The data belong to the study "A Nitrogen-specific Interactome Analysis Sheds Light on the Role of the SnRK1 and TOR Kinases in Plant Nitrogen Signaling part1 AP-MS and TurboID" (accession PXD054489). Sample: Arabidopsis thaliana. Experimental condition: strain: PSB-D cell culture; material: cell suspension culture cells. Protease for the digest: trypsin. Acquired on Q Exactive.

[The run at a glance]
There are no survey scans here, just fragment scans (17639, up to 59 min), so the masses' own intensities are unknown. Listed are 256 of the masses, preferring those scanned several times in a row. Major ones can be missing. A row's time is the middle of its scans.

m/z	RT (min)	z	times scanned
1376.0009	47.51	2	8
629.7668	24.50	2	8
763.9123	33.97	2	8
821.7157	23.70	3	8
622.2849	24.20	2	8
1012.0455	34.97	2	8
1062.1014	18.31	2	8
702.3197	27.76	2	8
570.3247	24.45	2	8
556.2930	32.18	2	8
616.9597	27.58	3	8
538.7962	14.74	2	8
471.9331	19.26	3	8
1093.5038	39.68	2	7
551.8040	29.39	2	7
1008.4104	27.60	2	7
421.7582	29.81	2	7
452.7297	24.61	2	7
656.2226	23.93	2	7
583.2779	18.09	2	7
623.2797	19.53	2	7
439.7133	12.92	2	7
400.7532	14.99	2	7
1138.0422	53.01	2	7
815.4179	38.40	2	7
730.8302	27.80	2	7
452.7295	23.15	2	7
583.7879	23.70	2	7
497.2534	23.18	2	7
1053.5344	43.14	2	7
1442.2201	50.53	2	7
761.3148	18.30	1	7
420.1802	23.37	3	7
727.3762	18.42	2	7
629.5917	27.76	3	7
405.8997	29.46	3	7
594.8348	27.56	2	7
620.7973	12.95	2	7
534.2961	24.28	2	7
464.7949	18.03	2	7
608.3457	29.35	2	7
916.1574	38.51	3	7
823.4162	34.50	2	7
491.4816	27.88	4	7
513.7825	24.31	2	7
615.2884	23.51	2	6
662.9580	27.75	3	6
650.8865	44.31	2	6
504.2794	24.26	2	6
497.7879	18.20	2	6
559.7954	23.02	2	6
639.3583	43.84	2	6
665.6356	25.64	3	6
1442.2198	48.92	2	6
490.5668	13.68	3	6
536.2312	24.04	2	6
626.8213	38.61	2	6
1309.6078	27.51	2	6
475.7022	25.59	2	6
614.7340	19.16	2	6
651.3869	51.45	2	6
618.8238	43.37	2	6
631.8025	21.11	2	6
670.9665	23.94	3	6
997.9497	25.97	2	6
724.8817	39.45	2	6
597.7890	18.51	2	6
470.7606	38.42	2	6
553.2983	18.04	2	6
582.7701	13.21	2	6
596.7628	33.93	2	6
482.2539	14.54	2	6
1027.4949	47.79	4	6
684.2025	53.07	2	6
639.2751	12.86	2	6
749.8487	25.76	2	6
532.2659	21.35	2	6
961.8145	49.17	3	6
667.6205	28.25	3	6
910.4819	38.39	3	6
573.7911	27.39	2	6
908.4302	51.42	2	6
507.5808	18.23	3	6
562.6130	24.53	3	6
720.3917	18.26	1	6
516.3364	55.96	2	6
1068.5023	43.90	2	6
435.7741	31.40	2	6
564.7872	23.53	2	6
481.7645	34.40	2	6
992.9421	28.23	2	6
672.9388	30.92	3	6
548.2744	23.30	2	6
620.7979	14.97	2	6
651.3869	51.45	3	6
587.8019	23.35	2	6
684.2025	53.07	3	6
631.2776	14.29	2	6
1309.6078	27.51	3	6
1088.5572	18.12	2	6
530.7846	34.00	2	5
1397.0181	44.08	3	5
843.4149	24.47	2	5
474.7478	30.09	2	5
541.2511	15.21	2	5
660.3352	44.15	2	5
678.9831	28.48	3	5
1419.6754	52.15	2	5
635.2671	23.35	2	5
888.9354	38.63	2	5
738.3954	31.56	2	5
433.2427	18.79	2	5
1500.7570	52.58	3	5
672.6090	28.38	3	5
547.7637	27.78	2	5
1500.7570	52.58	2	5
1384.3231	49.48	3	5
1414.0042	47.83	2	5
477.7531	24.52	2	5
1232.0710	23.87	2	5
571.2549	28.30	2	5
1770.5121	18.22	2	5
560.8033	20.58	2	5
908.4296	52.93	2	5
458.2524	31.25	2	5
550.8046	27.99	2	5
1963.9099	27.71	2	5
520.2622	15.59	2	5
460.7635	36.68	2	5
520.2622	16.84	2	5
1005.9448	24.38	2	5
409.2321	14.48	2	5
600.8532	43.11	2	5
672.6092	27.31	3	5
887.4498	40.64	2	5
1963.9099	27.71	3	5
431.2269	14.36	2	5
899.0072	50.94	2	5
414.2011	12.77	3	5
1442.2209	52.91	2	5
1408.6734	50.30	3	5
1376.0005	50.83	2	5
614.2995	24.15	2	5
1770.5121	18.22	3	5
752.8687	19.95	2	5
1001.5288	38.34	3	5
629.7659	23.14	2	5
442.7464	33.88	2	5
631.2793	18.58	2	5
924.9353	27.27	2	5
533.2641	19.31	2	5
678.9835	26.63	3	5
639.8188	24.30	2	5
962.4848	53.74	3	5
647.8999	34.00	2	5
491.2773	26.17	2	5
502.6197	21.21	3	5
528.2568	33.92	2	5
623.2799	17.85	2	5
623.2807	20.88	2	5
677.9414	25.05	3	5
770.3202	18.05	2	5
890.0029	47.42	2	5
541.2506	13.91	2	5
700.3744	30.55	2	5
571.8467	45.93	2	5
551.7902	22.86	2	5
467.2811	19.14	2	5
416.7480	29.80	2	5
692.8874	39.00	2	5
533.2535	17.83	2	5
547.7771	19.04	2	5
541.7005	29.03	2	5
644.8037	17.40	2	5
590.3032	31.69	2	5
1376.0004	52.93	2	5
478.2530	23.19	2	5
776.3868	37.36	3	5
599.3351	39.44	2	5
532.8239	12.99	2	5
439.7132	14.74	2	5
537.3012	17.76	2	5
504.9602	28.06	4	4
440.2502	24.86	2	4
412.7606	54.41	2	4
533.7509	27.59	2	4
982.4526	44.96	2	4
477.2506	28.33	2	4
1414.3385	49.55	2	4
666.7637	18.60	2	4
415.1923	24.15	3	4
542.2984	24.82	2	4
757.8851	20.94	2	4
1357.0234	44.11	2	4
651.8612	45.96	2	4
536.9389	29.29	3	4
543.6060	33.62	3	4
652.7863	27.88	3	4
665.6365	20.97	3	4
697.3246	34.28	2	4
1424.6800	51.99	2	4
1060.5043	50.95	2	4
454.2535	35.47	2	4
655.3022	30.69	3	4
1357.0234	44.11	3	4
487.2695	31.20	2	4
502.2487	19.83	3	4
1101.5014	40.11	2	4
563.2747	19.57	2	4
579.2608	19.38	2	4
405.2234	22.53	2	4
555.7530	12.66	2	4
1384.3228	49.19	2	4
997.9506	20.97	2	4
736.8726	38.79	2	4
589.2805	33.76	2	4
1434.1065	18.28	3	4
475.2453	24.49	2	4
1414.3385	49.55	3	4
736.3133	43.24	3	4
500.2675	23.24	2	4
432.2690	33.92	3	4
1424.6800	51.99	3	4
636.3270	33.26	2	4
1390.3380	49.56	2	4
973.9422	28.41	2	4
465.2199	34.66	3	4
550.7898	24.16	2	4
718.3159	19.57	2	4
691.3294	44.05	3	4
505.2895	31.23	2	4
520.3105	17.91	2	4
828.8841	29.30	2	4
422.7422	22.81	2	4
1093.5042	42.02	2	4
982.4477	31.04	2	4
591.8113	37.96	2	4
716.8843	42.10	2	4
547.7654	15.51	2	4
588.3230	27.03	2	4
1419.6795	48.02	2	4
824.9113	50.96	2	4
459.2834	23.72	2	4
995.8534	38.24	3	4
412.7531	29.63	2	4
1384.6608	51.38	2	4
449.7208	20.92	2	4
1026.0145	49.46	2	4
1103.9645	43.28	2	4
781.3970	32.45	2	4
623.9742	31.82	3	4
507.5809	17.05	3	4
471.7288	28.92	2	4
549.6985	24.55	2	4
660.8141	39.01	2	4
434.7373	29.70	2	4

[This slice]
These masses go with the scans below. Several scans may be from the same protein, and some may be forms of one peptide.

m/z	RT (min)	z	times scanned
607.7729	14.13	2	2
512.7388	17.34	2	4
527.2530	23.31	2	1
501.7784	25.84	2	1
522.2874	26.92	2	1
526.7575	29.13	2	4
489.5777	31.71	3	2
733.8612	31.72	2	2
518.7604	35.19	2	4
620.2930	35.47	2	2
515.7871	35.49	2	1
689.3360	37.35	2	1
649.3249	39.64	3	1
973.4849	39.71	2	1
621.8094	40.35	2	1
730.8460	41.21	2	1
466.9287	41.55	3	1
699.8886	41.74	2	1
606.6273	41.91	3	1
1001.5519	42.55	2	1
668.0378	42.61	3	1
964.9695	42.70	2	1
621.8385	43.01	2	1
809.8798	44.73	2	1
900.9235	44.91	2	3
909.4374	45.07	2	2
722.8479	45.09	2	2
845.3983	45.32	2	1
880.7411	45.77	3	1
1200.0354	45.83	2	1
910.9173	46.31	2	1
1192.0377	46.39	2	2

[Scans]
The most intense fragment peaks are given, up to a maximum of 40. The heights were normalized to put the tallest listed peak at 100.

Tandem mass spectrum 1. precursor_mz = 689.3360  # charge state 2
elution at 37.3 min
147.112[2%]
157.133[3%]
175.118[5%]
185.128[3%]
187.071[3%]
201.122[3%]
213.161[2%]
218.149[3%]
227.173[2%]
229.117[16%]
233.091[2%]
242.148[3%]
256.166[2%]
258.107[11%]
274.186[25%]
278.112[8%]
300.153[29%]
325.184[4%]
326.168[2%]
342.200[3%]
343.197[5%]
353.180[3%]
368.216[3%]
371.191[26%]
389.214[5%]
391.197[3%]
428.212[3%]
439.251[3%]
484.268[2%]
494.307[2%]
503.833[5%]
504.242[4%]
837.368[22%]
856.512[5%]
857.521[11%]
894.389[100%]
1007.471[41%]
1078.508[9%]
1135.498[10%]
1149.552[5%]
Ion assignments: 894.389 = y8; 1007.471 = y9; 300.153 = b3; 371.191 = b4; 274.186 = y2; 837.368 = y7; 229.117 = b2; 258.107 = DAA internal; 1078.508 = y10; 343.197 = a4; 389.214 = y3; 1149.552 = y11; 175.118 = y1; 504.242 = y4; 242.148 = ALG internal; 201.122 = a2; 353.180 = b4-H2O; 157.133 = AL-CO internal; 187.071 = DA internal; 185.128 = AL internal; 484.268 = b5; 256.166 = AAL internal
Proposed sequence: LDAALGFGEDDVR (very high)

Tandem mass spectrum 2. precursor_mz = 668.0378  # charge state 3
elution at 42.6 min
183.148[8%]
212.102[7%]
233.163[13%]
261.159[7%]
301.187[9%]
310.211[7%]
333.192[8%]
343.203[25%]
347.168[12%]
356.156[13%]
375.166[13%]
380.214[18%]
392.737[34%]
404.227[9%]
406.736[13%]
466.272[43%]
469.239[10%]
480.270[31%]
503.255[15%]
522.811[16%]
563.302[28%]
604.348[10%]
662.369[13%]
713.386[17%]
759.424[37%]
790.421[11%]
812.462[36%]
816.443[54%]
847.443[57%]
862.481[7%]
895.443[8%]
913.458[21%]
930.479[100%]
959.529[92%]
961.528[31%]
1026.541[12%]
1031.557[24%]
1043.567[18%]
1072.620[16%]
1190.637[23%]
Ion assignments: 930.479 = y9; 959.529 = b9; 816.443 = y8; 759.424 = y7; 812.462 = b8; 480.270 = b9²⁺; 563.302 = y5; 1190.637 = y11; 913.458 = y9-NH3; 1043.567 = y10; 380.214 = y7²⁺; 713.386 = b7; 1072.620 = b10; 503.255 = b5; 662.369 = y6; 406.736 = b8²⁺; 375.166 = b4; 233.163 = FI-CO internal; 347.168 = a4; 1026.541 = y10-NH3; 212.102 = b3; 261.159 = FI internal; 310.211 = PIV internal; 862.481 = b17-NH3²⁺
Proposed sequence: PGGYKPIVFINGPVSTLDK (very high)

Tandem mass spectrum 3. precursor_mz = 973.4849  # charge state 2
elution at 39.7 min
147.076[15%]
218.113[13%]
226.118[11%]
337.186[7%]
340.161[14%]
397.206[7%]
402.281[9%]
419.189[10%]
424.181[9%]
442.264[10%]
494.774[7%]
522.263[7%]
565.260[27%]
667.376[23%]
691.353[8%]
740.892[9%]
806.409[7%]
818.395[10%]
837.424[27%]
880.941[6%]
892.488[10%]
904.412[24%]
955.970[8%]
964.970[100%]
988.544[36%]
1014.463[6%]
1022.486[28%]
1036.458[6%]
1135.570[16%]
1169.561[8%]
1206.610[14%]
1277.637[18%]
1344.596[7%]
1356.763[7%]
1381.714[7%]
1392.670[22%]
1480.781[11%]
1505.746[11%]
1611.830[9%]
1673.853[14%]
Ion assignments: 964.970 = p-NH3²⁺; 1022.486 = y9; 837.424 = y16²⁺; 1392.670 = y13; 1277.637 = y12; 1135.570 = y10; 1673.853 = y16; 1206.610 = y11; 1505.746 = y14; 818.395 = y7; 402.281 = y3; 424.181 = b5-NH3; 397.206 = PALD internal; 880.941 = y17²⁺
Proposed sequence: QGSPALDAALGFGEDDVRK (very high)

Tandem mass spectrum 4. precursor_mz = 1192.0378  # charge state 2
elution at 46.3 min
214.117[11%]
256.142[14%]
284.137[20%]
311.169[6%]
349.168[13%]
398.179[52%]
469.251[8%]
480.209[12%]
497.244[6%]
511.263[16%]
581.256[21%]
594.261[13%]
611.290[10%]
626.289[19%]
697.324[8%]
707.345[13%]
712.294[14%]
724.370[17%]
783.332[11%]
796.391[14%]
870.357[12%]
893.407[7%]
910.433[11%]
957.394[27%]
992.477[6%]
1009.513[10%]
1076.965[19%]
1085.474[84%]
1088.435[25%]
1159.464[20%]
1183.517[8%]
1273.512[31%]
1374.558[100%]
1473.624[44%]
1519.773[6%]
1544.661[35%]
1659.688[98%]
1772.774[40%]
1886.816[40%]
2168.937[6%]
Ion assignments: 1374.558 = y13; 1659.688 = y16; 1085.474 = y20²⁺; 398.179 = NPW internal; 1473.624 = y14; 1772.774 = y17; 1886.816 = y18; 1544.661 = y15; 1273.512 = y12; 957.394 = y9; 1088.435 = y10; 581.256 = y5; 1159.464 = y11; 284.137 = PW internal; 626.289 = PWNID internal; 1076.965 = y20-NH3²⁺; 724.370 = b6; 511.263 = PWNI internal; 712.294 = y6; 256.142 = PW-CO internal; 594.261 = b5-NH3; 707.345 = b6-NH3; 349.168 = y3; 480.209 = y4; 870.357 = y8; 783.332 = y7; 910.433 = b8; 214.117 = b2; 611.290 = b5; 469.251 = a4; 697.324 = PWNIDA internal; 1183.517 = p-NH3²⁺; 893.407 = b8-NH3; 311.169 = b3; 497.244 = b4; 992.477 = b9-NH3
Proposed sequence: VNPWNIDAVTNAMSSAMTMSDK (very high)

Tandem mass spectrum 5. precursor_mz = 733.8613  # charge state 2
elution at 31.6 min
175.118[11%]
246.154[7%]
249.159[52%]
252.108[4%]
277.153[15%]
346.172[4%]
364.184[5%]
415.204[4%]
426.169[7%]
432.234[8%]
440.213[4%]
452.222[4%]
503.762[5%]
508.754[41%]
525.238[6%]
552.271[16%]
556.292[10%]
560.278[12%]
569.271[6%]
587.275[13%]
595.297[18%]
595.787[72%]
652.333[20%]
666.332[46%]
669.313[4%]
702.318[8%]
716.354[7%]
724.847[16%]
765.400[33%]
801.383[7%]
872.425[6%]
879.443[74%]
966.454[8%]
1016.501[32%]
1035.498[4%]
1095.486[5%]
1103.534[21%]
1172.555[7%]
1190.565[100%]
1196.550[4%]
Ion assignments: 1190.565 = y10; 879.443 = y7; 595.787 = y10²⁺; 249.159 = a2; 666.332 = y5; 508.754 = y8²⁺; 765.400 = y6; 1016.501 = y8; 1103.534 = y9; 652.333 = y11²⁺; 595.297 = y4; 552.271 = y9²⁺; 724.847 = p-H2O²⁺; 277.153 = b2; 587.275 = y10-NH3²⁺; 175.118 = y1; 432.234 = y3; 702.318 = b6; 1172.555 = y10-H2O; 801.383 = b7; 246.154 = y2; 426.169 = SSHN internal; 872.425 = b8; 364.184 = b3; 415.204 = y3-NH3; 346.172 = b3-H2O; 252.108 = HN internal
Proposed sequence: YISSHNVAYWAR (very high)

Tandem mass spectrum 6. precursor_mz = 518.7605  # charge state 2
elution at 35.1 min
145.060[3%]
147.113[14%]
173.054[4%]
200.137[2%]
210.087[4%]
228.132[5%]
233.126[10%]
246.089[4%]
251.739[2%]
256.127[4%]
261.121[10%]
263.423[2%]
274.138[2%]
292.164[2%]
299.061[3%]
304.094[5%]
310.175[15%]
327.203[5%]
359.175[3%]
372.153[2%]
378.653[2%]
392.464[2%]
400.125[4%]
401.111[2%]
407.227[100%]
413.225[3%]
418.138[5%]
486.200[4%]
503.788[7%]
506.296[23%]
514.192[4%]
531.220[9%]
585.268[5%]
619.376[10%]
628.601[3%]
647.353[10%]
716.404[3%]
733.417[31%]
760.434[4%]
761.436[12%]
Ion assignments: 407.227 = y3; 733.417 = y6; 506.296 = y4; 310.175 = y2; 147.113 = y1; 233.126 = PY-CO internal; 261.121 = PY internal; 619.376 = y5; 531.220 = b5; 304.094 = b3; 418.138 = b4; 228.132 = NL internal; 327.203 = NLV internal; 514.192 = b5-NH3; 246.089 = MN internal; 173.054 = b2; 400.125 = b4-H2O; 145.060 = a2; 716.404 = y6-NH3; 359.175 = MNL internal; 401.111 = b4-NH3; 200.137 = NL-CO internal; 292.164 = y2-H2O
Proposed sequence: DGMNLVPYK (very high)

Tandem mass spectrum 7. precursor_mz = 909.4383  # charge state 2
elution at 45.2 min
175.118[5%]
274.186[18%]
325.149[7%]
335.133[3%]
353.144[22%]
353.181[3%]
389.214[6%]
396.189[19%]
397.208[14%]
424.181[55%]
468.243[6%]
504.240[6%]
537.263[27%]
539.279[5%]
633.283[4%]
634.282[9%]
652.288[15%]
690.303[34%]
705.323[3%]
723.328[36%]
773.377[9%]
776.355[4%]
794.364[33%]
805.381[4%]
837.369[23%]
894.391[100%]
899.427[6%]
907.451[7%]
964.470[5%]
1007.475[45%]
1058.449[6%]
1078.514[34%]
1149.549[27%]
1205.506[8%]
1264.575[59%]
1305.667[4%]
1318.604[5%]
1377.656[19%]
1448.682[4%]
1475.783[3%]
Against scan 3, the neutral mass is about 128.09 Da lighter. Shifted by that mass: scan 3's y3 to 274.186 (y2 here), y7 to 690.303 (y6 here), y9 to 894.391 (y8 here), y10 to 1007.475 (y9 here), y11 to 1078.514 (y10 here).
Ion assignments: 894.391 = y8; 1264.575 = y12; 424.181 = b5-NH3; 1007.475 = y9; 723.328 = b8-NH3; 690.303 = y6; 1078.514 = y10; 794.364 = b9-NH3; 1149.549 = y11; 537.263 = b6-NH3; 837.369 = y7; 353.144 = b4-NH3; 1377.656 = y13; 274.186 = y2; 652.288 = b7-NH3; 397.208 = PALD internal; 773.377 = y15²⁺; 907.451 = b10-NH3; 504.240 = y4; 389.214 = y3; 468.243 = PALDA internal; 539.279 = PALDAA internal; 175.118 = y1; 964.470 = b11-NH3; 633.283 = y5
Proposed sequence: QGSPALDAALGFGEDDVR (very high)

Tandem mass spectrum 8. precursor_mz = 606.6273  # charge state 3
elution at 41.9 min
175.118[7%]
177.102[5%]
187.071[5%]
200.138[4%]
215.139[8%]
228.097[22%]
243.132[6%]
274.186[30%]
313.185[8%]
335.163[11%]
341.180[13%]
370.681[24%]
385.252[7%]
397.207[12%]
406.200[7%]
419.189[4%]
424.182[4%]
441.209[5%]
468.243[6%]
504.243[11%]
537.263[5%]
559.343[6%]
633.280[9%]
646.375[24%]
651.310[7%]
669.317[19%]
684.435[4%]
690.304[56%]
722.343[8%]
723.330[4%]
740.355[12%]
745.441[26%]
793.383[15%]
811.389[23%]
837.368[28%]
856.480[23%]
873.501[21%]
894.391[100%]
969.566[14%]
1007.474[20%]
Same neutral mass as scan 7, at another charge, but 3 min earlier. Shared peaks include scan 7's y1, y2, y4, y5, y6, y7, y8 and y9.
Ion assignments: 894.391 = y8; 690.304 = y6; 274.186 = y2; 837.368 = y7; 811.389 = b9; 1007.474 = y9; 669.317 = b7; 793.383 = b9-H2O; 740.355 = b8; 397.207 = PALD internal; 504.243 = y4; 633.280 = y5; 313.185 = AALG internal; 722.343 = b8-H2O; 651.310 = b7-H2O; 175.118 = y1; 468.243 = PALDA internal; 441.209 = b5; 537.263 = b6-NH3; 187.071 = DA internal; 424.182 = b5-NH3; 419.189 = y7²⁺; 723.330 = b8-NH3
Proposed sequence: QGSPALDAALGFGEDDVR (very high)

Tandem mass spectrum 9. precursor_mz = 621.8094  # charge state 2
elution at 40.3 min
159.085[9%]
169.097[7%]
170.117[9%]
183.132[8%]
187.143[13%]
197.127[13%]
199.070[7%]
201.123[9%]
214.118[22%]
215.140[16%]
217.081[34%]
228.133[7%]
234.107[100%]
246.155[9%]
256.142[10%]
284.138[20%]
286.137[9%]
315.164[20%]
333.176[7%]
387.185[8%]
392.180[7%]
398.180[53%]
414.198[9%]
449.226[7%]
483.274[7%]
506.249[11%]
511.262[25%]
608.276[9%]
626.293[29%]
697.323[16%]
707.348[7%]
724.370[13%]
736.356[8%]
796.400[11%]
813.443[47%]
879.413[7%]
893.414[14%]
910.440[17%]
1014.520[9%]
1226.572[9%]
Relative to scan 4, this peptide measures about 1140.46 Da lighter. Shared peaks include scan 4's b2, b6 and b8. Moved by the same mass: that scan's y13 to 234.107 (y2 here), y14 to 333.176 (y3 here).
Ion assignments: 234.107 = y2; 398.180 = NPW internal; 217.081 = y2-NH3; 626.293 = PWNID internal; 511.262 = PWNI internal; 214.118 = b2; 315.164 = y3-H2O; 910.440 = b8; 697.323 = PWNIDA internal; 893.414 = b8-NH3; 724.370 = b6; 414.198 = NIDA internal; 286.137 = DAV internal; 387.185 = y4-NH3; 707.348 = b6-NH3; 333.176 = y3
Proposed sequence: VNPWNIDAVTN (high)

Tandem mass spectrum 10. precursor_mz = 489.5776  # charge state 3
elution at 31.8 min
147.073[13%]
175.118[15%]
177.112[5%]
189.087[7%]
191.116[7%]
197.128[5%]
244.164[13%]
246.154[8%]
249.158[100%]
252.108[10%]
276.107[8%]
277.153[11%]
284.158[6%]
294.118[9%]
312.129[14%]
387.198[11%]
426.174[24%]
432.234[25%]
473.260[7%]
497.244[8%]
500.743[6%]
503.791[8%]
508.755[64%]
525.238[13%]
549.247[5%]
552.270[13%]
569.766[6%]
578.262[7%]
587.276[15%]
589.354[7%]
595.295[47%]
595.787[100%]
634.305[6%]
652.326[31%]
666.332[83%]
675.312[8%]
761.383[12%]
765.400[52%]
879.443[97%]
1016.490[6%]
The same neutral mass as scan 5, in a different charge state and at about the same time. Shared peaks include that scan's y5, y6, y7, y8, y8²⁺, y9²⁺, y10²⁺ and y11²⁺.
Ion assignments: 249.158 = a2; 595.787 = y10²⁺; 879.443 = y7; 666.332 = y5; 508.755 = y8²⁺; 765.400 = y6; 595.295 = y4; 652.326 = y11²⁺; 432.234 = y3; 426.174 = SSHN internal; 587.276 = y10-NH3²⁺; 175.118 = y1; 312.129 = SSH internal; 552.270 = y9²⁺; 277.153 = b2; 252.108 = HN internal; 294.118 = SSH-H2O internal; 246.154 = y2; 1016.490 = y8
Proposed sequence: YISSHNVAYWAR (very high)

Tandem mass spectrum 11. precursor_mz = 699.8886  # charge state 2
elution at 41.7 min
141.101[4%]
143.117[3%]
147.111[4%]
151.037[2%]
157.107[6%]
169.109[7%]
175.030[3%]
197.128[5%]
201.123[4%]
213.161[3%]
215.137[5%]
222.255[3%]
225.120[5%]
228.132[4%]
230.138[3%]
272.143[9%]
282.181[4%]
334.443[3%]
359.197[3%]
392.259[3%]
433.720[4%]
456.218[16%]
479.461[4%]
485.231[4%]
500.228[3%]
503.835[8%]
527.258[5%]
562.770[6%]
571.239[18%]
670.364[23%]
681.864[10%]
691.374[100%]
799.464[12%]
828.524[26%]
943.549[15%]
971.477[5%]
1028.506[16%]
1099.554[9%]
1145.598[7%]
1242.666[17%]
Ion assignments: 691.374 = p-NH3²⁺; 828.524 = y7; 571.239 = b5; 1242.666 = y11; 456.218 = b4; 943.549 = y8; 1145.598 = y10; 157.107 = y1-H2O; 201.123 = IS internal; 228.132 = LN internal; 433.720 = b8-H2O²⁺
Proposed sequence: RPSDDLISLLNR (high)

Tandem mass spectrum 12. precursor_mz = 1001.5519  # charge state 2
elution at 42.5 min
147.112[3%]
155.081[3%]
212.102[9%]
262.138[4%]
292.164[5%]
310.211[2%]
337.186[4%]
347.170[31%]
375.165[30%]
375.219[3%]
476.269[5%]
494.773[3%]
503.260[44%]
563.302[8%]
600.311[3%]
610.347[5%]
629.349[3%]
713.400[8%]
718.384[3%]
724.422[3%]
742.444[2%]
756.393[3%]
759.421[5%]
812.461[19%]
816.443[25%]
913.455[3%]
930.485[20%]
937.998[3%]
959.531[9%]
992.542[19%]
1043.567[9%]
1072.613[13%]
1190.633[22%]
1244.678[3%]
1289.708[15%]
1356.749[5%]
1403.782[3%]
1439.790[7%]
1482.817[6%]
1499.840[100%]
Same neutral mass as scan 2, at another charge and at about the same time. Shared peaks include scan 2's b9, b10, y5, y7, y8, y9, y10 and y11.
Ion assignments: 1499.840 = y14; 503.260 = b5; 347.170 = a4; 375.165 = b4; 816.443 = y8; 1190.633 = y11; 930.485 = y9; 992.542 = p-H2O²⁺; 812.461 = b8; 1289.708 = y12; 1072.613 = b10; 212.102 = b3; 1043.567 = y10; 959.531 = b9; 713.400 = b7; 563.302 = y5; 1439.790 = b14; 1482.817 = y14-NH3; 759.421 = y7; 292.164 = YK internal; 476.269 = y4; 262.138 = y2; 600.311 = b6; 375.219 = y3; 913.455 = y9-NH3; 155.081 = b2; 147.112 = y1; 310.211 = PIV internal
Proposed sequence: PGGYKPIVFINGPVSTLDK (very high)

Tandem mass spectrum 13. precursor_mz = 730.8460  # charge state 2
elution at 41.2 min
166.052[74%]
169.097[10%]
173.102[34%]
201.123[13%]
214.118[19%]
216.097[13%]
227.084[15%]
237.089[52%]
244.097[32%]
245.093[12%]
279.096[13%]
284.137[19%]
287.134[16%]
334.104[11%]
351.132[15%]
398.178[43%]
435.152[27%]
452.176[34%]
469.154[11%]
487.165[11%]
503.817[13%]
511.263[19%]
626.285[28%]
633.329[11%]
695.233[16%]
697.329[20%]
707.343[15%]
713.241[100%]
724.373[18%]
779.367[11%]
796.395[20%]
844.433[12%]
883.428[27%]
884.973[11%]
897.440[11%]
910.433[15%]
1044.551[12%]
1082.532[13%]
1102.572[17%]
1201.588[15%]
Against scan 9, this peptide measures about 218.07 Da heavier. Recurring here: that scan's b2, b6 and b8. Moved by the same mass: that scan's y2 to 452.176 (y4 here).
Ion assignments: 166.052 = y1; 237.089 = y2; 398.178 = NPW internal; 452.176 = y4; 626.285 = PWNID internal; 435.152 = y4-NH3; 697.329 = PWNIDA internal; 511.263 = PWNI internal; 214.118 = b2; 724.373 = b6; 287.134 = y3-CH4SO; 351.132 = y3; 707.343 = b6-NH3; 910.433 = b8; 334.104 = y3-NH3
Proposed sequence: VNPWNIDAVTNAM[+15.9949] (very high)

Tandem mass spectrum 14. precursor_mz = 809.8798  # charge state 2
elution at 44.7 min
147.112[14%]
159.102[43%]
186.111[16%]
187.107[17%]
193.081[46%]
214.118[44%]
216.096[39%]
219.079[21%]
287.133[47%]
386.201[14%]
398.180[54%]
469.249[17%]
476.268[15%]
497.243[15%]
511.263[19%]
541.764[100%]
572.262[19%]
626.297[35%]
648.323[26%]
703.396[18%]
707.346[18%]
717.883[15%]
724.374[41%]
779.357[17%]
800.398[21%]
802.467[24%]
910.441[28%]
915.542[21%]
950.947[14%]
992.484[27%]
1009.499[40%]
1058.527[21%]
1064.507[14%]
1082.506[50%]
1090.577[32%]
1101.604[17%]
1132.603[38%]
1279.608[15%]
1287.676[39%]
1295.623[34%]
Against scan 9, this peptide measures about 376.14 Da heavier. Shared peaks include that scan's b2, b6 and b8.
Ion assignments: 398.180 = NPW internal; 287.133 = TNA internal; 193.081 = y2; 214.118 = b2; 724.374 = b6; 1009.499 = b9; 1295.623 = b12; 910.441 = b8; 992.484 = b9-NH3; 511.263 = PWNI internal; 707.346 = b6-NH3; 497.243 = b4; 386.201 = AVTN internal
Proposed sequence: VNPWNIDAVTNAMSS (very high)

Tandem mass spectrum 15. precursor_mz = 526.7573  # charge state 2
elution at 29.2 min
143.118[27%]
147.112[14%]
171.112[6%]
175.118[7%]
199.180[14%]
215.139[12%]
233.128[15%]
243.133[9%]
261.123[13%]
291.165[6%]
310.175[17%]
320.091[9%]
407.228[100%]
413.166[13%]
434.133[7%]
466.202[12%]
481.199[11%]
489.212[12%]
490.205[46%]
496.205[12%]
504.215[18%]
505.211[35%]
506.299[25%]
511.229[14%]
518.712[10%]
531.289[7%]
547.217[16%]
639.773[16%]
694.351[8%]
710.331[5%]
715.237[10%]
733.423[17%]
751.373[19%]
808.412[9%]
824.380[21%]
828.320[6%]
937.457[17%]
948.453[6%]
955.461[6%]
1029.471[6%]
Compared with scan 6, the neutral mass is about 15.99 Da heavier. Shared peaks include scan 6's y1, y2, y3, y4 and y6. Moved by the same mass: that scan's b3 to 320.091, b4 to 434.133, b5 to 547.217.
Ion assignments: 407.228 = y3; 506.299 = y4; 310.175 = y2; 733.423 = y6; 547.217 = b5; 147.112 = y1; 320.091 = b3; 434.133 = b4
Proposed sequence: DGM[+15.9949]NLVPYK (very high)

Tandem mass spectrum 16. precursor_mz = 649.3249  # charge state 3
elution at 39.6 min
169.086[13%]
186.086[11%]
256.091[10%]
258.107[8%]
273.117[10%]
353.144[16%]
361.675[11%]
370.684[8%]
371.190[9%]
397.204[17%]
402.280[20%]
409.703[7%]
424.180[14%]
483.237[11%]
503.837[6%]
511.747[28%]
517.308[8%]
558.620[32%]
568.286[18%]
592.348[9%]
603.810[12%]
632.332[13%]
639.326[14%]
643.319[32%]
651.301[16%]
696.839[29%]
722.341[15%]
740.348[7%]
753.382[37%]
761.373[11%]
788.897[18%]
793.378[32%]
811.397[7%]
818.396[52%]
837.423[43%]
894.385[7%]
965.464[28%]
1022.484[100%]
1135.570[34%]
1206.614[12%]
The same neutral mass as scan 3, at another charge and at about the same time. Recurring here: scan 3's y3, y7, y9, y10, y11 and y16²⁺.
Ion assignments: 1022.484 = y9; 818.396 = y7; 837.423 = y16²⁺; 753.382 = y14²⁺; 1135.570 = y10; 558.620 = y16³⁺; 643.319 = p-H2O³⁺; 793.378 = b9-H2O; 696.839 = y13²⁺; 965.464 = y8; 511.747 = y9²⁺; 402.280 = y3; 568.286 = y10²⁺; 788.897 = y15²⁺; 397.204 = PALD internal; 353.144 = b4-NH3; 651.301 = b7-H2O; 722.341 = b8-H2O; 424.180 = b5-NH3; 639.326 = y12²⁺; 632.332 = y5; 603.810 = y11²⁺; 1206.614 = y11; 761.373 = y6; 186.086 = b2; 483.237 = y8²⁺; 273.117 = b3; 256.091 = b3-NH3; 371.190 = ALDA internal; 517.308 = y4; 258.107 = DAA internal; 811.397 = b9; 409.703 = y7²⁺; 740.348 = b8
Proposed sequence: QGSPALDAALGFGEDDVRK (very high)

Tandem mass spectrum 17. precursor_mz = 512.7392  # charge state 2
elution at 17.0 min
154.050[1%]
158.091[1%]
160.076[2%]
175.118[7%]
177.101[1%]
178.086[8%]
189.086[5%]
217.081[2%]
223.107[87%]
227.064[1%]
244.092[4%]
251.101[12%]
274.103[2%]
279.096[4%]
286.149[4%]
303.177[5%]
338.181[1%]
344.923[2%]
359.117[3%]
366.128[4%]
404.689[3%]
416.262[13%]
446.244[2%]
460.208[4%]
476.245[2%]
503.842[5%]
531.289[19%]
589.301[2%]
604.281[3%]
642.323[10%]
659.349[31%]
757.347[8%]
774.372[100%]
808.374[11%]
Ion assignments: 774.372 = y6; 223.107 = a2; 659.349 = y5; 531.289 = y4; 416.262 = y3; 251.101 = b2; 642.323 = y5-NH3; 757.347 = y6-NH3; 175.118 = y1; 303.177 = y2; 286.149 = y2-NH3; 366.128 = b3; 244.092 = DQ internal; 279.096 = YD internal; 359.117 = DQD internal; 158.091 = y1-NH3
Proposed sequence: SYDQDLQR (very high)

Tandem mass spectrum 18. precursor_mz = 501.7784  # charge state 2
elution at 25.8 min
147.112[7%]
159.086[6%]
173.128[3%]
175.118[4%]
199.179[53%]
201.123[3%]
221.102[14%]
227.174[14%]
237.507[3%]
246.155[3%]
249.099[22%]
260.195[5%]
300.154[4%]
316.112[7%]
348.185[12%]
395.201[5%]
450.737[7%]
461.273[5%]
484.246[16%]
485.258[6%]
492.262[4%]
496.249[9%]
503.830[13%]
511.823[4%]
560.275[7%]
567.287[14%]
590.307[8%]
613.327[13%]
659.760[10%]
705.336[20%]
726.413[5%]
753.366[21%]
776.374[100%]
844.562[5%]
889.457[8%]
Ion assignments: 776.374 = y7; 199.179 = a2; 705.336 = y6; 227.174 = b2; 348.185 = y3; 590.307 = y5; 889.457 = y8; 316.112 = ADE internal; 147.112 = y1; 461.273 = y4; 300.154 = IAD internal
Proposed sequence: LIADEINSK (very high)

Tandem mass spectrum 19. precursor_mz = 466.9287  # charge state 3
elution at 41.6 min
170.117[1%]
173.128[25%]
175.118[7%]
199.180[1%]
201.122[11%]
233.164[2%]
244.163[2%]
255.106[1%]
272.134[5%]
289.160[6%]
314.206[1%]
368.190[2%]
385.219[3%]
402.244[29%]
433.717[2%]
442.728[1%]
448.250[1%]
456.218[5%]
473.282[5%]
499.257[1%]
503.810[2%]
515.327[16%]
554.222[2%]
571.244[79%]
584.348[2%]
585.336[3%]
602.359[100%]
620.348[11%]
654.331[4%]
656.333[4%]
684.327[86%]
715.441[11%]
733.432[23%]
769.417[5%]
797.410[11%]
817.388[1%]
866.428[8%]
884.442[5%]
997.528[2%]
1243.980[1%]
Ion assignments: 602.359 = y5; 684.327 = b6; 571.244 = b5; 402.244 = y3; 173.128 = IS-CO internal; 515.327 = y4; 715.441 = y6; 797.410 = b7; 201.122 = IS internal; 866.428 = b8-H2O; 175.118 = y1; 289.160 = y2; 884.442 = b8; 769.417 = a7; 272.134 = y2-NH3; 456.218 = b4; 656.333 = a6; 385.219 = y3-NH3; 585.336 = y5-NH3; 997.528 = b9; 584.348 = y5-H2O; 554.222 = b5-NH3; 433.717 = b8-H2O²⁺; 314.206 = LIS internal; 442.728 = b8²⁺
Proposed sequence: RPSDDLISLLNR (very high)

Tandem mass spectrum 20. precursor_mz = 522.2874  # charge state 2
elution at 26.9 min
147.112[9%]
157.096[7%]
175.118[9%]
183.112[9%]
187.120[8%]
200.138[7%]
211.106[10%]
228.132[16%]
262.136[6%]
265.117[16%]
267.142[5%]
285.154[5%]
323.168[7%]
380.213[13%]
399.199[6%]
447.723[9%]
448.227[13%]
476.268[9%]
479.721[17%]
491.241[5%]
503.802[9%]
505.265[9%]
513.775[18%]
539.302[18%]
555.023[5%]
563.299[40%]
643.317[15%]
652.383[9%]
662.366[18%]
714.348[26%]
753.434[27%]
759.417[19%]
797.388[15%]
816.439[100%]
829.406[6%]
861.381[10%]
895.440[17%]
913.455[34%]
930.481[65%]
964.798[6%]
Relative to scan 12, this peptide measures about 958.53 Da lighter. Shared peaks include that scan's y1, y2, y4, y5, y7, y8 and y9.
Ion assignments: 816.439 = y8; 930.481 = y9; 563.299 = y5; 913.455 = y9-NH3; 759.417 = y7; 662.366 = y6; 513.775 = p-NH3²⁺; 228.132 = b2; 380.213 = y7²⁺; 211.106 = b2-NH3; 147.112 = y1; 476.268 = y4; 200.138 = a2; 262.136 = y2; 267.142 = b3-H2O; 285.154 = b3
Proposed sequence: INGPVSTLDK (very high)

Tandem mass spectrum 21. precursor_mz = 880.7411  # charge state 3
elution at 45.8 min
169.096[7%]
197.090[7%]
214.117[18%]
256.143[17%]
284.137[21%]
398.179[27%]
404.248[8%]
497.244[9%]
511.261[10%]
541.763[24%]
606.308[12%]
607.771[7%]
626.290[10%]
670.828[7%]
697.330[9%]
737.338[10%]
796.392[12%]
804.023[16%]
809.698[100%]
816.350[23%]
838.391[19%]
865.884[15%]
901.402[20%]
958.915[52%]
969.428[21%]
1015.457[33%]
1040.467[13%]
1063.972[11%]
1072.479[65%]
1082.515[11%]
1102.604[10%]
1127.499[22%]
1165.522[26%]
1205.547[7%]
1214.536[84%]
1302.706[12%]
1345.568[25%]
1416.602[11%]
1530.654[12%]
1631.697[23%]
Compared with scan 4, this peptide measures about 257.14 Da heavier. Shared peaks include scan 4's b2 and b4. Shifted by that mass: that scan's y3 to 606.308 (y5 here), y4 to 737.338 (y6 here), y5 to 838.391 (y7 here), y6 to 969.428 (y8 here), y7 to 1040.467 (y9 here).
Ion assignments: 809.698 = y22³⁺; 1214.536 = y11; 1072.479 = y20²⁺; 958.915 = y18²⁺; 1015.457 = y19²⁺; 398.179 = NPW internal; 1165.522 = y21²⁺; 1345.568 = y12; 816.350 = y15²⁺; 1631.697 = y15; 1127.499 = y10; 969.428 = y8; 284.137 = PW internal; 901.402 = y17²⁺; 838.391 = y7; 214.117 = b2; 256.143 = PW-CO internal; 865.884 = y16²⁺; 1040.467 = y9; 606.308 = y5; 1530.654 = y14; 1416.602 = y13; 1063.972 = y20-NH3²⁺; 737.338 = y6; 511.261 = PWNI internal; 626.290 = PWNID internal; 497.244 = b4; 697.330 = PWNIDA internal; 404.248 = y3; 607.771 = y11²⁺; 197.090 = b2-NH3
Proposed sequence: VNPWNIDAVTNAMSSAMTMSDKEK (very high)

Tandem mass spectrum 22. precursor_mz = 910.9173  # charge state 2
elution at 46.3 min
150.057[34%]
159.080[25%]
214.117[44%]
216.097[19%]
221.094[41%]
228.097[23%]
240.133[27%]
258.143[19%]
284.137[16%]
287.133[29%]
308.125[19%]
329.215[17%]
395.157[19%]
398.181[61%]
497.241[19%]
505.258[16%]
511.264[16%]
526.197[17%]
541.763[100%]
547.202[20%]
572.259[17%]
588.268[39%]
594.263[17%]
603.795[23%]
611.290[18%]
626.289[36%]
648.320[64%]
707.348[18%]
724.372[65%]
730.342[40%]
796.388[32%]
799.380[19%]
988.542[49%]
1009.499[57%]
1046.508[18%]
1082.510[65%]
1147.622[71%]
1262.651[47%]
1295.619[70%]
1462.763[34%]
Compared with scan 14, the neutral mass is about 202.07 Da heavier. The peaks in common include that scan's b2, b4, b6, b9 and b12. Moved by the same mass: scan 14's y2 to 395.157 (y4 here).
Ion assignments: 1295.619 = b12; 724.372 = b6; 398.181 = NPW internal; 1009.499 = b9; 214.117 = b2; 221.094 = y2; 626.289 = PWNID internal; 150.057 = y1; 287.133 = TNA internal; 497.241 = b4; 308.125 = y3; 395.157 = y4; 611.290 = b5; 707.348 = b6-NH3; 594.263 = b5-NH3; 526.197 = y5; 511.264 = PWNI internal
Proposed sequence: VNPWNIDAVTNAMSSAM (very high)

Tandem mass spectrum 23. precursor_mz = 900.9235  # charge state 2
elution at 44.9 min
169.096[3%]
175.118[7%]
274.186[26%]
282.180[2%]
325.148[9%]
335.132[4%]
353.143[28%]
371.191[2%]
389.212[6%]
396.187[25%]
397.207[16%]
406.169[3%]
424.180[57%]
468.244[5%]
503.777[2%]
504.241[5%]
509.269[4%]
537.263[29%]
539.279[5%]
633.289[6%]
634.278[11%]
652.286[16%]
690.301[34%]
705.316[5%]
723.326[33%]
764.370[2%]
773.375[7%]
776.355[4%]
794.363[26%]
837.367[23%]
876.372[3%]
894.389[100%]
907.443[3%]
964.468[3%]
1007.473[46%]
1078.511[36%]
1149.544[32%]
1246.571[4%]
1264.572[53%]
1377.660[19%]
Compared with scan 8, the neutral mass is about 17.03 Da lighter. The peaks in common include scan 8's y1, y2, y4, y6, y7, y8 and y9. Shifted by that mass: scan 8's b5 to 424.180, b7 to 652.286, b8 to 723.326, b9 to 794.363.
Ion assignments: 894.389 = y8; 424.180 = b5; 1264.572 = y12; 1007.473 = y9; 1078.511 = y10; 690.301 = y6; 723.326 = b8; 1149.544 = y11; 537.263 = b6; 353.143 = b4; 274.186 = y2; 794.363 = b9; 396.187 = a5; 837.367 = y7; 1377.660 = y13; 397.207 = PALD internal; 652.286 = b7; 634.278 = b7-H2O; 325.148 = a4; 773.375 = y15²⁺; 175.118 = y1; 389.212 = y3; 539.279 = PALDAA internal; 504.241 = y4; 705.316 = b8-H2O; 468.244 = PALDA internal; 1246.571 = y12-H2O; 776.355 = b9-H2O; 509.269 = a6; 335.132 = b4-H2O; 907.443 = b10; 169.096 = PA internal; 876.372 = y8-H2O; 406.169 = b5-H2O; 964.468 = b11; 282.180 = PAL internal; 371.191 = ALDA internal; 764.370 = y15-H2O²⁺
Proposed sequence: [-17.0265]-QGSPALDAALGFGEDDVR (very high)

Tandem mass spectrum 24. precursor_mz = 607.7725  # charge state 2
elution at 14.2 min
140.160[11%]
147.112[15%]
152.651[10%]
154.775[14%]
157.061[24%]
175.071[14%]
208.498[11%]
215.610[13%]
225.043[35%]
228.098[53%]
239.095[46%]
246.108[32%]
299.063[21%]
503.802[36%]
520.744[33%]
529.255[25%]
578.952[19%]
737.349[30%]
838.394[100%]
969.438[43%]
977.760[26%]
Compared with scan 21, the neutral mass is about 1425.67 Da lighter. The peaks in common include that scan's y6, y7 and y8.
Ion assignments: 838.394 = y7; 228.098 = b3-H2O; 969.438 = y8; 520.744 = y9²⁺; 246.108 = b3; 737.349 = y6; 157.061 = b2-H2O; 147.112 = y1; 175.071 = b2
Proposed sequence: SSAMTMSDKEK (very high)

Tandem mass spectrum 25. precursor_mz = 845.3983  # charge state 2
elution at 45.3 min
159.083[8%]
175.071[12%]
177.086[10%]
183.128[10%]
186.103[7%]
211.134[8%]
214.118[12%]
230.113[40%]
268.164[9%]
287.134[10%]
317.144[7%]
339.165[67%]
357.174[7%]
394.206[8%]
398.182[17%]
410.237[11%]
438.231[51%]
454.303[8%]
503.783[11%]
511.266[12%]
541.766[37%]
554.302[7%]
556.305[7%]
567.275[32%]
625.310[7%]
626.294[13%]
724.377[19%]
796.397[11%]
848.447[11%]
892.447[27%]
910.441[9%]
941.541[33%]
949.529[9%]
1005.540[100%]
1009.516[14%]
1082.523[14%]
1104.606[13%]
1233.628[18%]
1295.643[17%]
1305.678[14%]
Relative to scan 14, this peptide measures about 71.04 Da heavier. Recurring here: that scan's b2, b6, b8, b9 and b12.
Ion assignments: 724.377 = b6; 1295.643 = b12; 1009.516 = b9; 214.118 = b2; 177.086 = y2; 910.441 = b8
Proposed sequence: VNPWNIDAVTNAMSSA (high)

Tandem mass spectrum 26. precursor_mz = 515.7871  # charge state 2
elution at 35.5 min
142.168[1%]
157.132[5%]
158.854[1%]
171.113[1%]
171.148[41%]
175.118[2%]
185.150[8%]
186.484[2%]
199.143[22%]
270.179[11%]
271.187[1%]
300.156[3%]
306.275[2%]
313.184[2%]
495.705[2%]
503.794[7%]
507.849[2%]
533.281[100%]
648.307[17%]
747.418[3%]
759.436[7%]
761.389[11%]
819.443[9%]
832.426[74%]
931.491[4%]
Ion assignments: 533.281 = y4; 832.426 = y7; 171.148 = a2; 199.143 = b2; 648.307 = y5; 270.179 = b3; 761.389 = y6; 931.491 = y8; 300.156 = ALD internal; 175.118 = y1; 171.113 = VA internal
Proposed sequence: VVALDPNFR (very high)

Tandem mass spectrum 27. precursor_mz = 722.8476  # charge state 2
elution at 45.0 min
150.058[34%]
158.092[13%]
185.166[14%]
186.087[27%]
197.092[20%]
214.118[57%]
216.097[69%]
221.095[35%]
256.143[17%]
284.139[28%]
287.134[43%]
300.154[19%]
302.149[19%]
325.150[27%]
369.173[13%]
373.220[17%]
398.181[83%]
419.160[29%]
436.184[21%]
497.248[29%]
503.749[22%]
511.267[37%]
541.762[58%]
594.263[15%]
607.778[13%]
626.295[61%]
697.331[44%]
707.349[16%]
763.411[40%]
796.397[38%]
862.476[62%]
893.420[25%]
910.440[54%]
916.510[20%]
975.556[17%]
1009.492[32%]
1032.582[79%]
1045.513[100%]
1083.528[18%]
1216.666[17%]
Compared with scan 13, the neutral mass is about 16.00 Da lighter. The peaks in common include scan 13's b2 and b8. Shifted by that mass: scan 13's y1 to 150.058, y2 to 221.095, y4 to 436.184.
Ion assignments: 398.181 = NPW internal; 626.295 = PWNID internal; 214.118 = b2; 910.440 = b8; 697.331 = PWNIDA internal; 287.134 = TNA internal; 511.267 = PWNI internal; 221.095 = y2; 150.058 = y1; 497.248 = b4; 419.160 = y4-NH3; 893.420 = b8-NH3; 436.184 = y4; 197.092 = b2-NH3; 300.154 = IDA internal; 707.349 = b6-NH3; 594.263 = b5-NH3
Proposed sequence: VNPWNIDAVTNAM (very high)

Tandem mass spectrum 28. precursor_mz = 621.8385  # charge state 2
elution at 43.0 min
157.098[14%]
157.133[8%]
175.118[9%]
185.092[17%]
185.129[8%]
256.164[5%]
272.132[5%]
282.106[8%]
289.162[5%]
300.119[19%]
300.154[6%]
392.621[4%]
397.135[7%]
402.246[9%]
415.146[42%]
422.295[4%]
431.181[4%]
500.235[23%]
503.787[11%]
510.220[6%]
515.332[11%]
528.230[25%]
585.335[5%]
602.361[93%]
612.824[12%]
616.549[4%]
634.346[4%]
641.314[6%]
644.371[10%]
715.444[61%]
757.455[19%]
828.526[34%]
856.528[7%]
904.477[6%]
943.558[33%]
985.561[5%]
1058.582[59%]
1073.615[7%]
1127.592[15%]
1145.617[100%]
Against scan 11, the neutral mass is about 156.10 Da lighter. Recurring here: scan 11's y7, y8 and y10. Moved by the same mass: scan 11's b4 to 300.119 (b3 here), b5 to 415.146 (b4 here).
Ion assignments: 1145.617 = y10; 602.361 = y5; 715.444 = y6; 1058.582 = y9; 415.146 = b4; 828.526 = y7; 943.558 = y8; 528.230 = b5; 500.235 = a5; 300.119 = b3; 185.092 = b2; 157.098 = a2; 515.332 = y4; 175.118 = y1; 402.246 = y3; 282.106 = b3-H2O; 397.135 = b4-H2O; 641.314 = b6; 510.220 = b5-H2O; 585.335 = y5-NH3; 272.132 = y2-NH3; 289.162 = y2
Proposed sequence: PSDDLISLLNR (very high)

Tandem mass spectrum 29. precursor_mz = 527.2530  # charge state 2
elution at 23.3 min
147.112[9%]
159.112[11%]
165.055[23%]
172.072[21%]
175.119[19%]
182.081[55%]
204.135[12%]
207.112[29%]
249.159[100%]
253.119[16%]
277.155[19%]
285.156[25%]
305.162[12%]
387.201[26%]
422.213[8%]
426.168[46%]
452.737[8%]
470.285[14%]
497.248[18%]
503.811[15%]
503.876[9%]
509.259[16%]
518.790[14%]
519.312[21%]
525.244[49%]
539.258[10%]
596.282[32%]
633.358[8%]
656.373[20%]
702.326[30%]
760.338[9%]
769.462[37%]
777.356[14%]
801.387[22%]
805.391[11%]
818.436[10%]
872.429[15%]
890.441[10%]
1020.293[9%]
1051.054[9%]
Compared with scan 5, this peptide measures about 413.22 Da lighter. Shared peaks include that scan's b2, b6, b7 and b8. Moved by the same mass: scan 5's y4 to 182.081 (y1 here), y5 to 253.119 (y2 here), y10 to 777.356 (y7 here).
Ion assignments: 249.159 = a2; 182.081 = y1; 702.326 = b6; 285.156 = NVA internal; 801.387 = b7; 277.155 = b2; 253.119 = y2; 872.429 = b8; 777.356 = y7; 890.441 = y8; 760.338 = y7-NH3; 422.213 = HNVA internal
Proposed sequence: YISSHNVAY (very high)

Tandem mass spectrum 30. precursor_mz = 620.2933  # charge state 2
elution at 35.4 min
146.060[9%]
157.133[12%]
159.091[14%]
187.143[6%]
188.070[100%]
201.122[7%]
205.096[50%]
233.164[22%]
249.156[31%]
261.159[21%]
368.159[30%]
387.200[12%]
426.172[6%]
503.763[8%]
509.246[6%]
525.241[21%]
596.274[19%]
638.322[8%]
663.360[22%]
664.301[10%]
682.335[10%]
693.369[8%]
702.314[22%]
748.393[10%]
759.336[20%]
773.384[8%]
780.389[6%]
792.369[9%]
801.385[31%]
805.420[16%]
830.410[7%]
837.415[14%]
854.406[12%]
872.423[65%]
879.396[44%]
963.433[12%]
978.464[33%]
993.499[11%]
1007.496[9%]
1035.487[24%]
Compared with scan 29, this peptide measures about 186.08 Da heavier. Shared peaks include that scan's b6, b7 and b8. Shifted by that mass: scan 29's y1 to 368.159 (y2 here), y7 to 963.433 (y8 here).
Ion assignments: 872.423 = b8; 205.096 = y1; 801.385 = b7; 249.156 = a2; 368.159 = y2; 1035.487 = b9; 702.314 = b6; 159.091 = imm W; 854.406 = b8-H2O; 963.433 = y8; 1007.496 = a9; 426.172 = SSHN internal; 509.246 = b9-H2O²⁺
Proposed sequence: YISSHNVAYW (very high)

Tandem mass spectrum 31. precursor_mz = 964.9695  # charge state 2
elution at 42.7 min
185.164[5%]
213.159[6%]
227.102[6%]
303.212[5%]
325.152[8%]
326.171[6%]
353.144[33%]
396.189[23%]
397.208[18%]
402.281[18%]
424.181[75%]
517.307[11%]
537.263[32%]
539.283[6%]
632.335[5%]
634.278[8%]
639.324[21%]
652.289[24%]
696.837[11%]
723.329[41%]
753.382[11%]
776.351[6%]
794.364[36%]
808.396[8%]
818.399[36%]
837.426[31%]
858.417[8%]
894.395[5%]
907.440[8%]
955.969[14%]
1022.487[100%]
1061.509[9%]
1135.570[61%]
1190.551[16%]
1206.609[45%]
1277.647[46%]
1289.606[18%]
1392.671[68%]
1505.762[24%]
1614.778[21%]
Against scan 16, the neutral mass is about 17.03 Da lighter. The peaks in common include scan 16's y7, y9, y10, y11, y12²⁺, y13²⁺, y14²⁺ and y16²⁺. Shifted by that mass: that scan's b8 to 723.329, b9 to 794.364.
Ion assignments: 1022.487 = y9; 424.181 = b5; 1392.671 = y13; 1135.570 = y10; 1277.647 = y12; 1206.609 = y11; 723.329 = b8; 794.364 = b9; 818.399 = y7; 353.144 = b4; 537.263 = b6; 837.426 = y16²⁺; 652.289 = b7; 1505.762 = y14; 396.189 = a5; 639.324 = y12²⁺; 397.208 = PALD internal; 402.281 = y3; 955.969 = p-H2O²⁺; 753.382 = y14²⁺; 517.307 = y4; 696.837 = y13²⁺; 907.440 = b10; 325.152 = a4; 634.278 = b7-H2O; 539.283 = PALDAA internal; 776.351 = b9-H2O; 632.335 = y5; 303.212 = y2
Proposed sequence: [-17.0265]-QGSPALDAALGFGEDDVRK (very high)

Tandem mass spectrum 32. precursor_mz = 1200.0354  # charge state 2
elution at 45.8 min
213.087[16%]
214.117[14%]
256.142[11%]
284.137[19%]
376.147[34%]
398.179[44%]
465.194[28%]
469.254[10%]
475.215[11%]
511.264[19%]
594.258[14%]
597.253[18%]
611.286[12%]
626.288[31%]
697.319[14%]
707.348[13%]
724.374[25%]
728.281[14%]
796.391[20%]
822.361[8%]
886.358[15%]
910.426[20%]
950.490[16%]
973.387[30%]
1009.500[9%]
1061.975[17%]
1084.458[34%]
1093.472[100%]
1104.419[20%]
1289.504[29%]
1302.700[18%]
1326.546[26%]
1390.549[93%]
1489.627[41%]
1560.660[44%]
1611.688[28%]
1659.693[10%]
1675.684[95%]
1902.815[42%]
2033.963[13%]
Against scan 4, the neutral mass is about 16.00 Da heavier. Recurring here: that scan's b2, b5, b6 and b8. Shifted by that mass: scan 4's y5 to 597.253, y6 to 728.281, y8 to 886.358, y9 to 973.387, y10 to 1104.419.
Ion assignments: 1093.472 = y20²⁺; 1675.684 = y16; 1390.549 = y13; 1560.660 = y15; 398.179 = NPW internal; 1902.815 = y18; 1489.627 = y14; 1084.458 = y20-H2O²⁺; 626.288 = PWNID internal; 973.387 = y9; 1289.504 = y12; 1611.688 = y16-CH4SO; 1326.546 = y13-CH4SO; 724.374 = b6; 1104.419 = y10; 910.426 = b8; 284.137 = PW internal; 511.264 = PWNI internal; 597.253 = y5; 886.358 = y8; 214.117 = b2; 697.319 = PWNIDA internal; 594.258 = b5-NH3; 728.281 = y6; 707.348 = b6-NH3; 611.286 = b5; 256.142 = PW-CO internal; 1009.500 = b9; 822.361 = b7-NH3
Proposed sequence: VNPWNIDAVTNAMSSAMTM[+15.9949]SDK (high)

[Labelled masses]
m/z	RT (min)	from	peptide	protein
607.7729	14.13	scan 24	SSAMTMSDKEK	TPS11
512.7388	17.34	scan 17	SYDQDLQR	TPS11
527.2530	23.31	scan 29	YISSHNVAY	TPS11
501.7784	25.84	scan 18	LIADEINSK	TPS11
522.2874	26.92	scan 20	INGPVSTLDK	TPS11
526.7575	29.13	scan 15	DGM[+15.9949]NLVPYK	TPS11 (or a close relative)
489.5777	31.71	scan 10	YISSHNVAYWAR	TPS11
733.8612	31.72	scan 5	YISSHNVAYWAR	TPS11
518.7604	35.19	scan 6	DGMNLVPYK	TPS11 (or a close relative)
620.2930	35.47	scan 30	YISSHNVAYW	TPS11
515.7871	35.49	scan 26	VVALDPNFR	TPS11 (or a close relative)
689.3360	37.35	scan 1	LDAALGFGEDDVR	TPS11
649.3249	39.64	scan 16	QGSPALDAALGFGEDDVRK	TPS11
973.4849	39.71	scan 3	QGSPALDAALGFGEDDVRK	TPS11
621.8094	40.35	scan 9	VNPWNIDAVTN	TPS11
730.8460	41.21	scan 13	VNPWNIDAVTNAM[+15.9949]	TPS11
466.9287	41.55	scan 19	RPSDDLISLLNR	TPS11
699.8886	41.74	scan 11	RPSDDLISLLNR	TPS11
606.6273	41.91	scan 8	QGSPALDAALGFGEDDVR	TPS11
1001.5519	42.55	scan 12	PGGYKPIVFINGPVSTLDK	TPS11
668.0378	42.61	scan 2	PGGYKPIVFINGPVSTLDK	TPS11
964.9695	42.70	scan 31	[-17.0265]-QGSPALDAALGFGEDDVRK	TPS11
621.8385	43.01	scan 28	PSDDLISLLNR	TPS11
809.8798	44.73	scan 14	VNPWNIDAVTNAMSS	TPS11
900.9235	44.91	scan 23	[-17.0265]-QGSPALDAALGFGEDDVR	TPS11
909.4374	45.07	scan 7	QGSPALDAALGFGEDDVR	TPS11
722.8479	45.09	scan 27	VNPWNIDAVTNAM	TPS11
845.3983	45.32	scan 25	VNPWNIDAVTNAMSSA	TPS11
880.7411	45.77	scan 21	VNPWNIDAVTNAMSSAMTMSDKEK	TPS11
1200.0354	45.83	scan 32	VNPWNIDAVTNAMSSAMTM[+15.9949]SDK	TPS11
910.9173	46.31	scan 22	VNPWNIDAVTNAMSSAM	TPS11
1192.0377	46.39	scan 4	VNPWNIDAVTNAMSSAMTMSDK	TPS11

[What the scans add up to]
- Scans 1, 2, 3, 4, 5, 6, 7, 8, 9, 10, 11, 12, 13, 14, 15, 16, 17, 18, 19, 20, 21, 22, 23, 24, 25, 26, 27, 28, 29, 30, 31 and 32: 22 peptides of Probable alpha,alpha-trehalose-phosphate synthase [UDP-forming] 11 (TPS11, Q9ZV48). These scans cover residues 386-394, 398-416, 433-441, 447-465, 486-509, 519-538, 559-567 and 603-614 of its 862 residues. 2 of the peptides could also come from a close relative.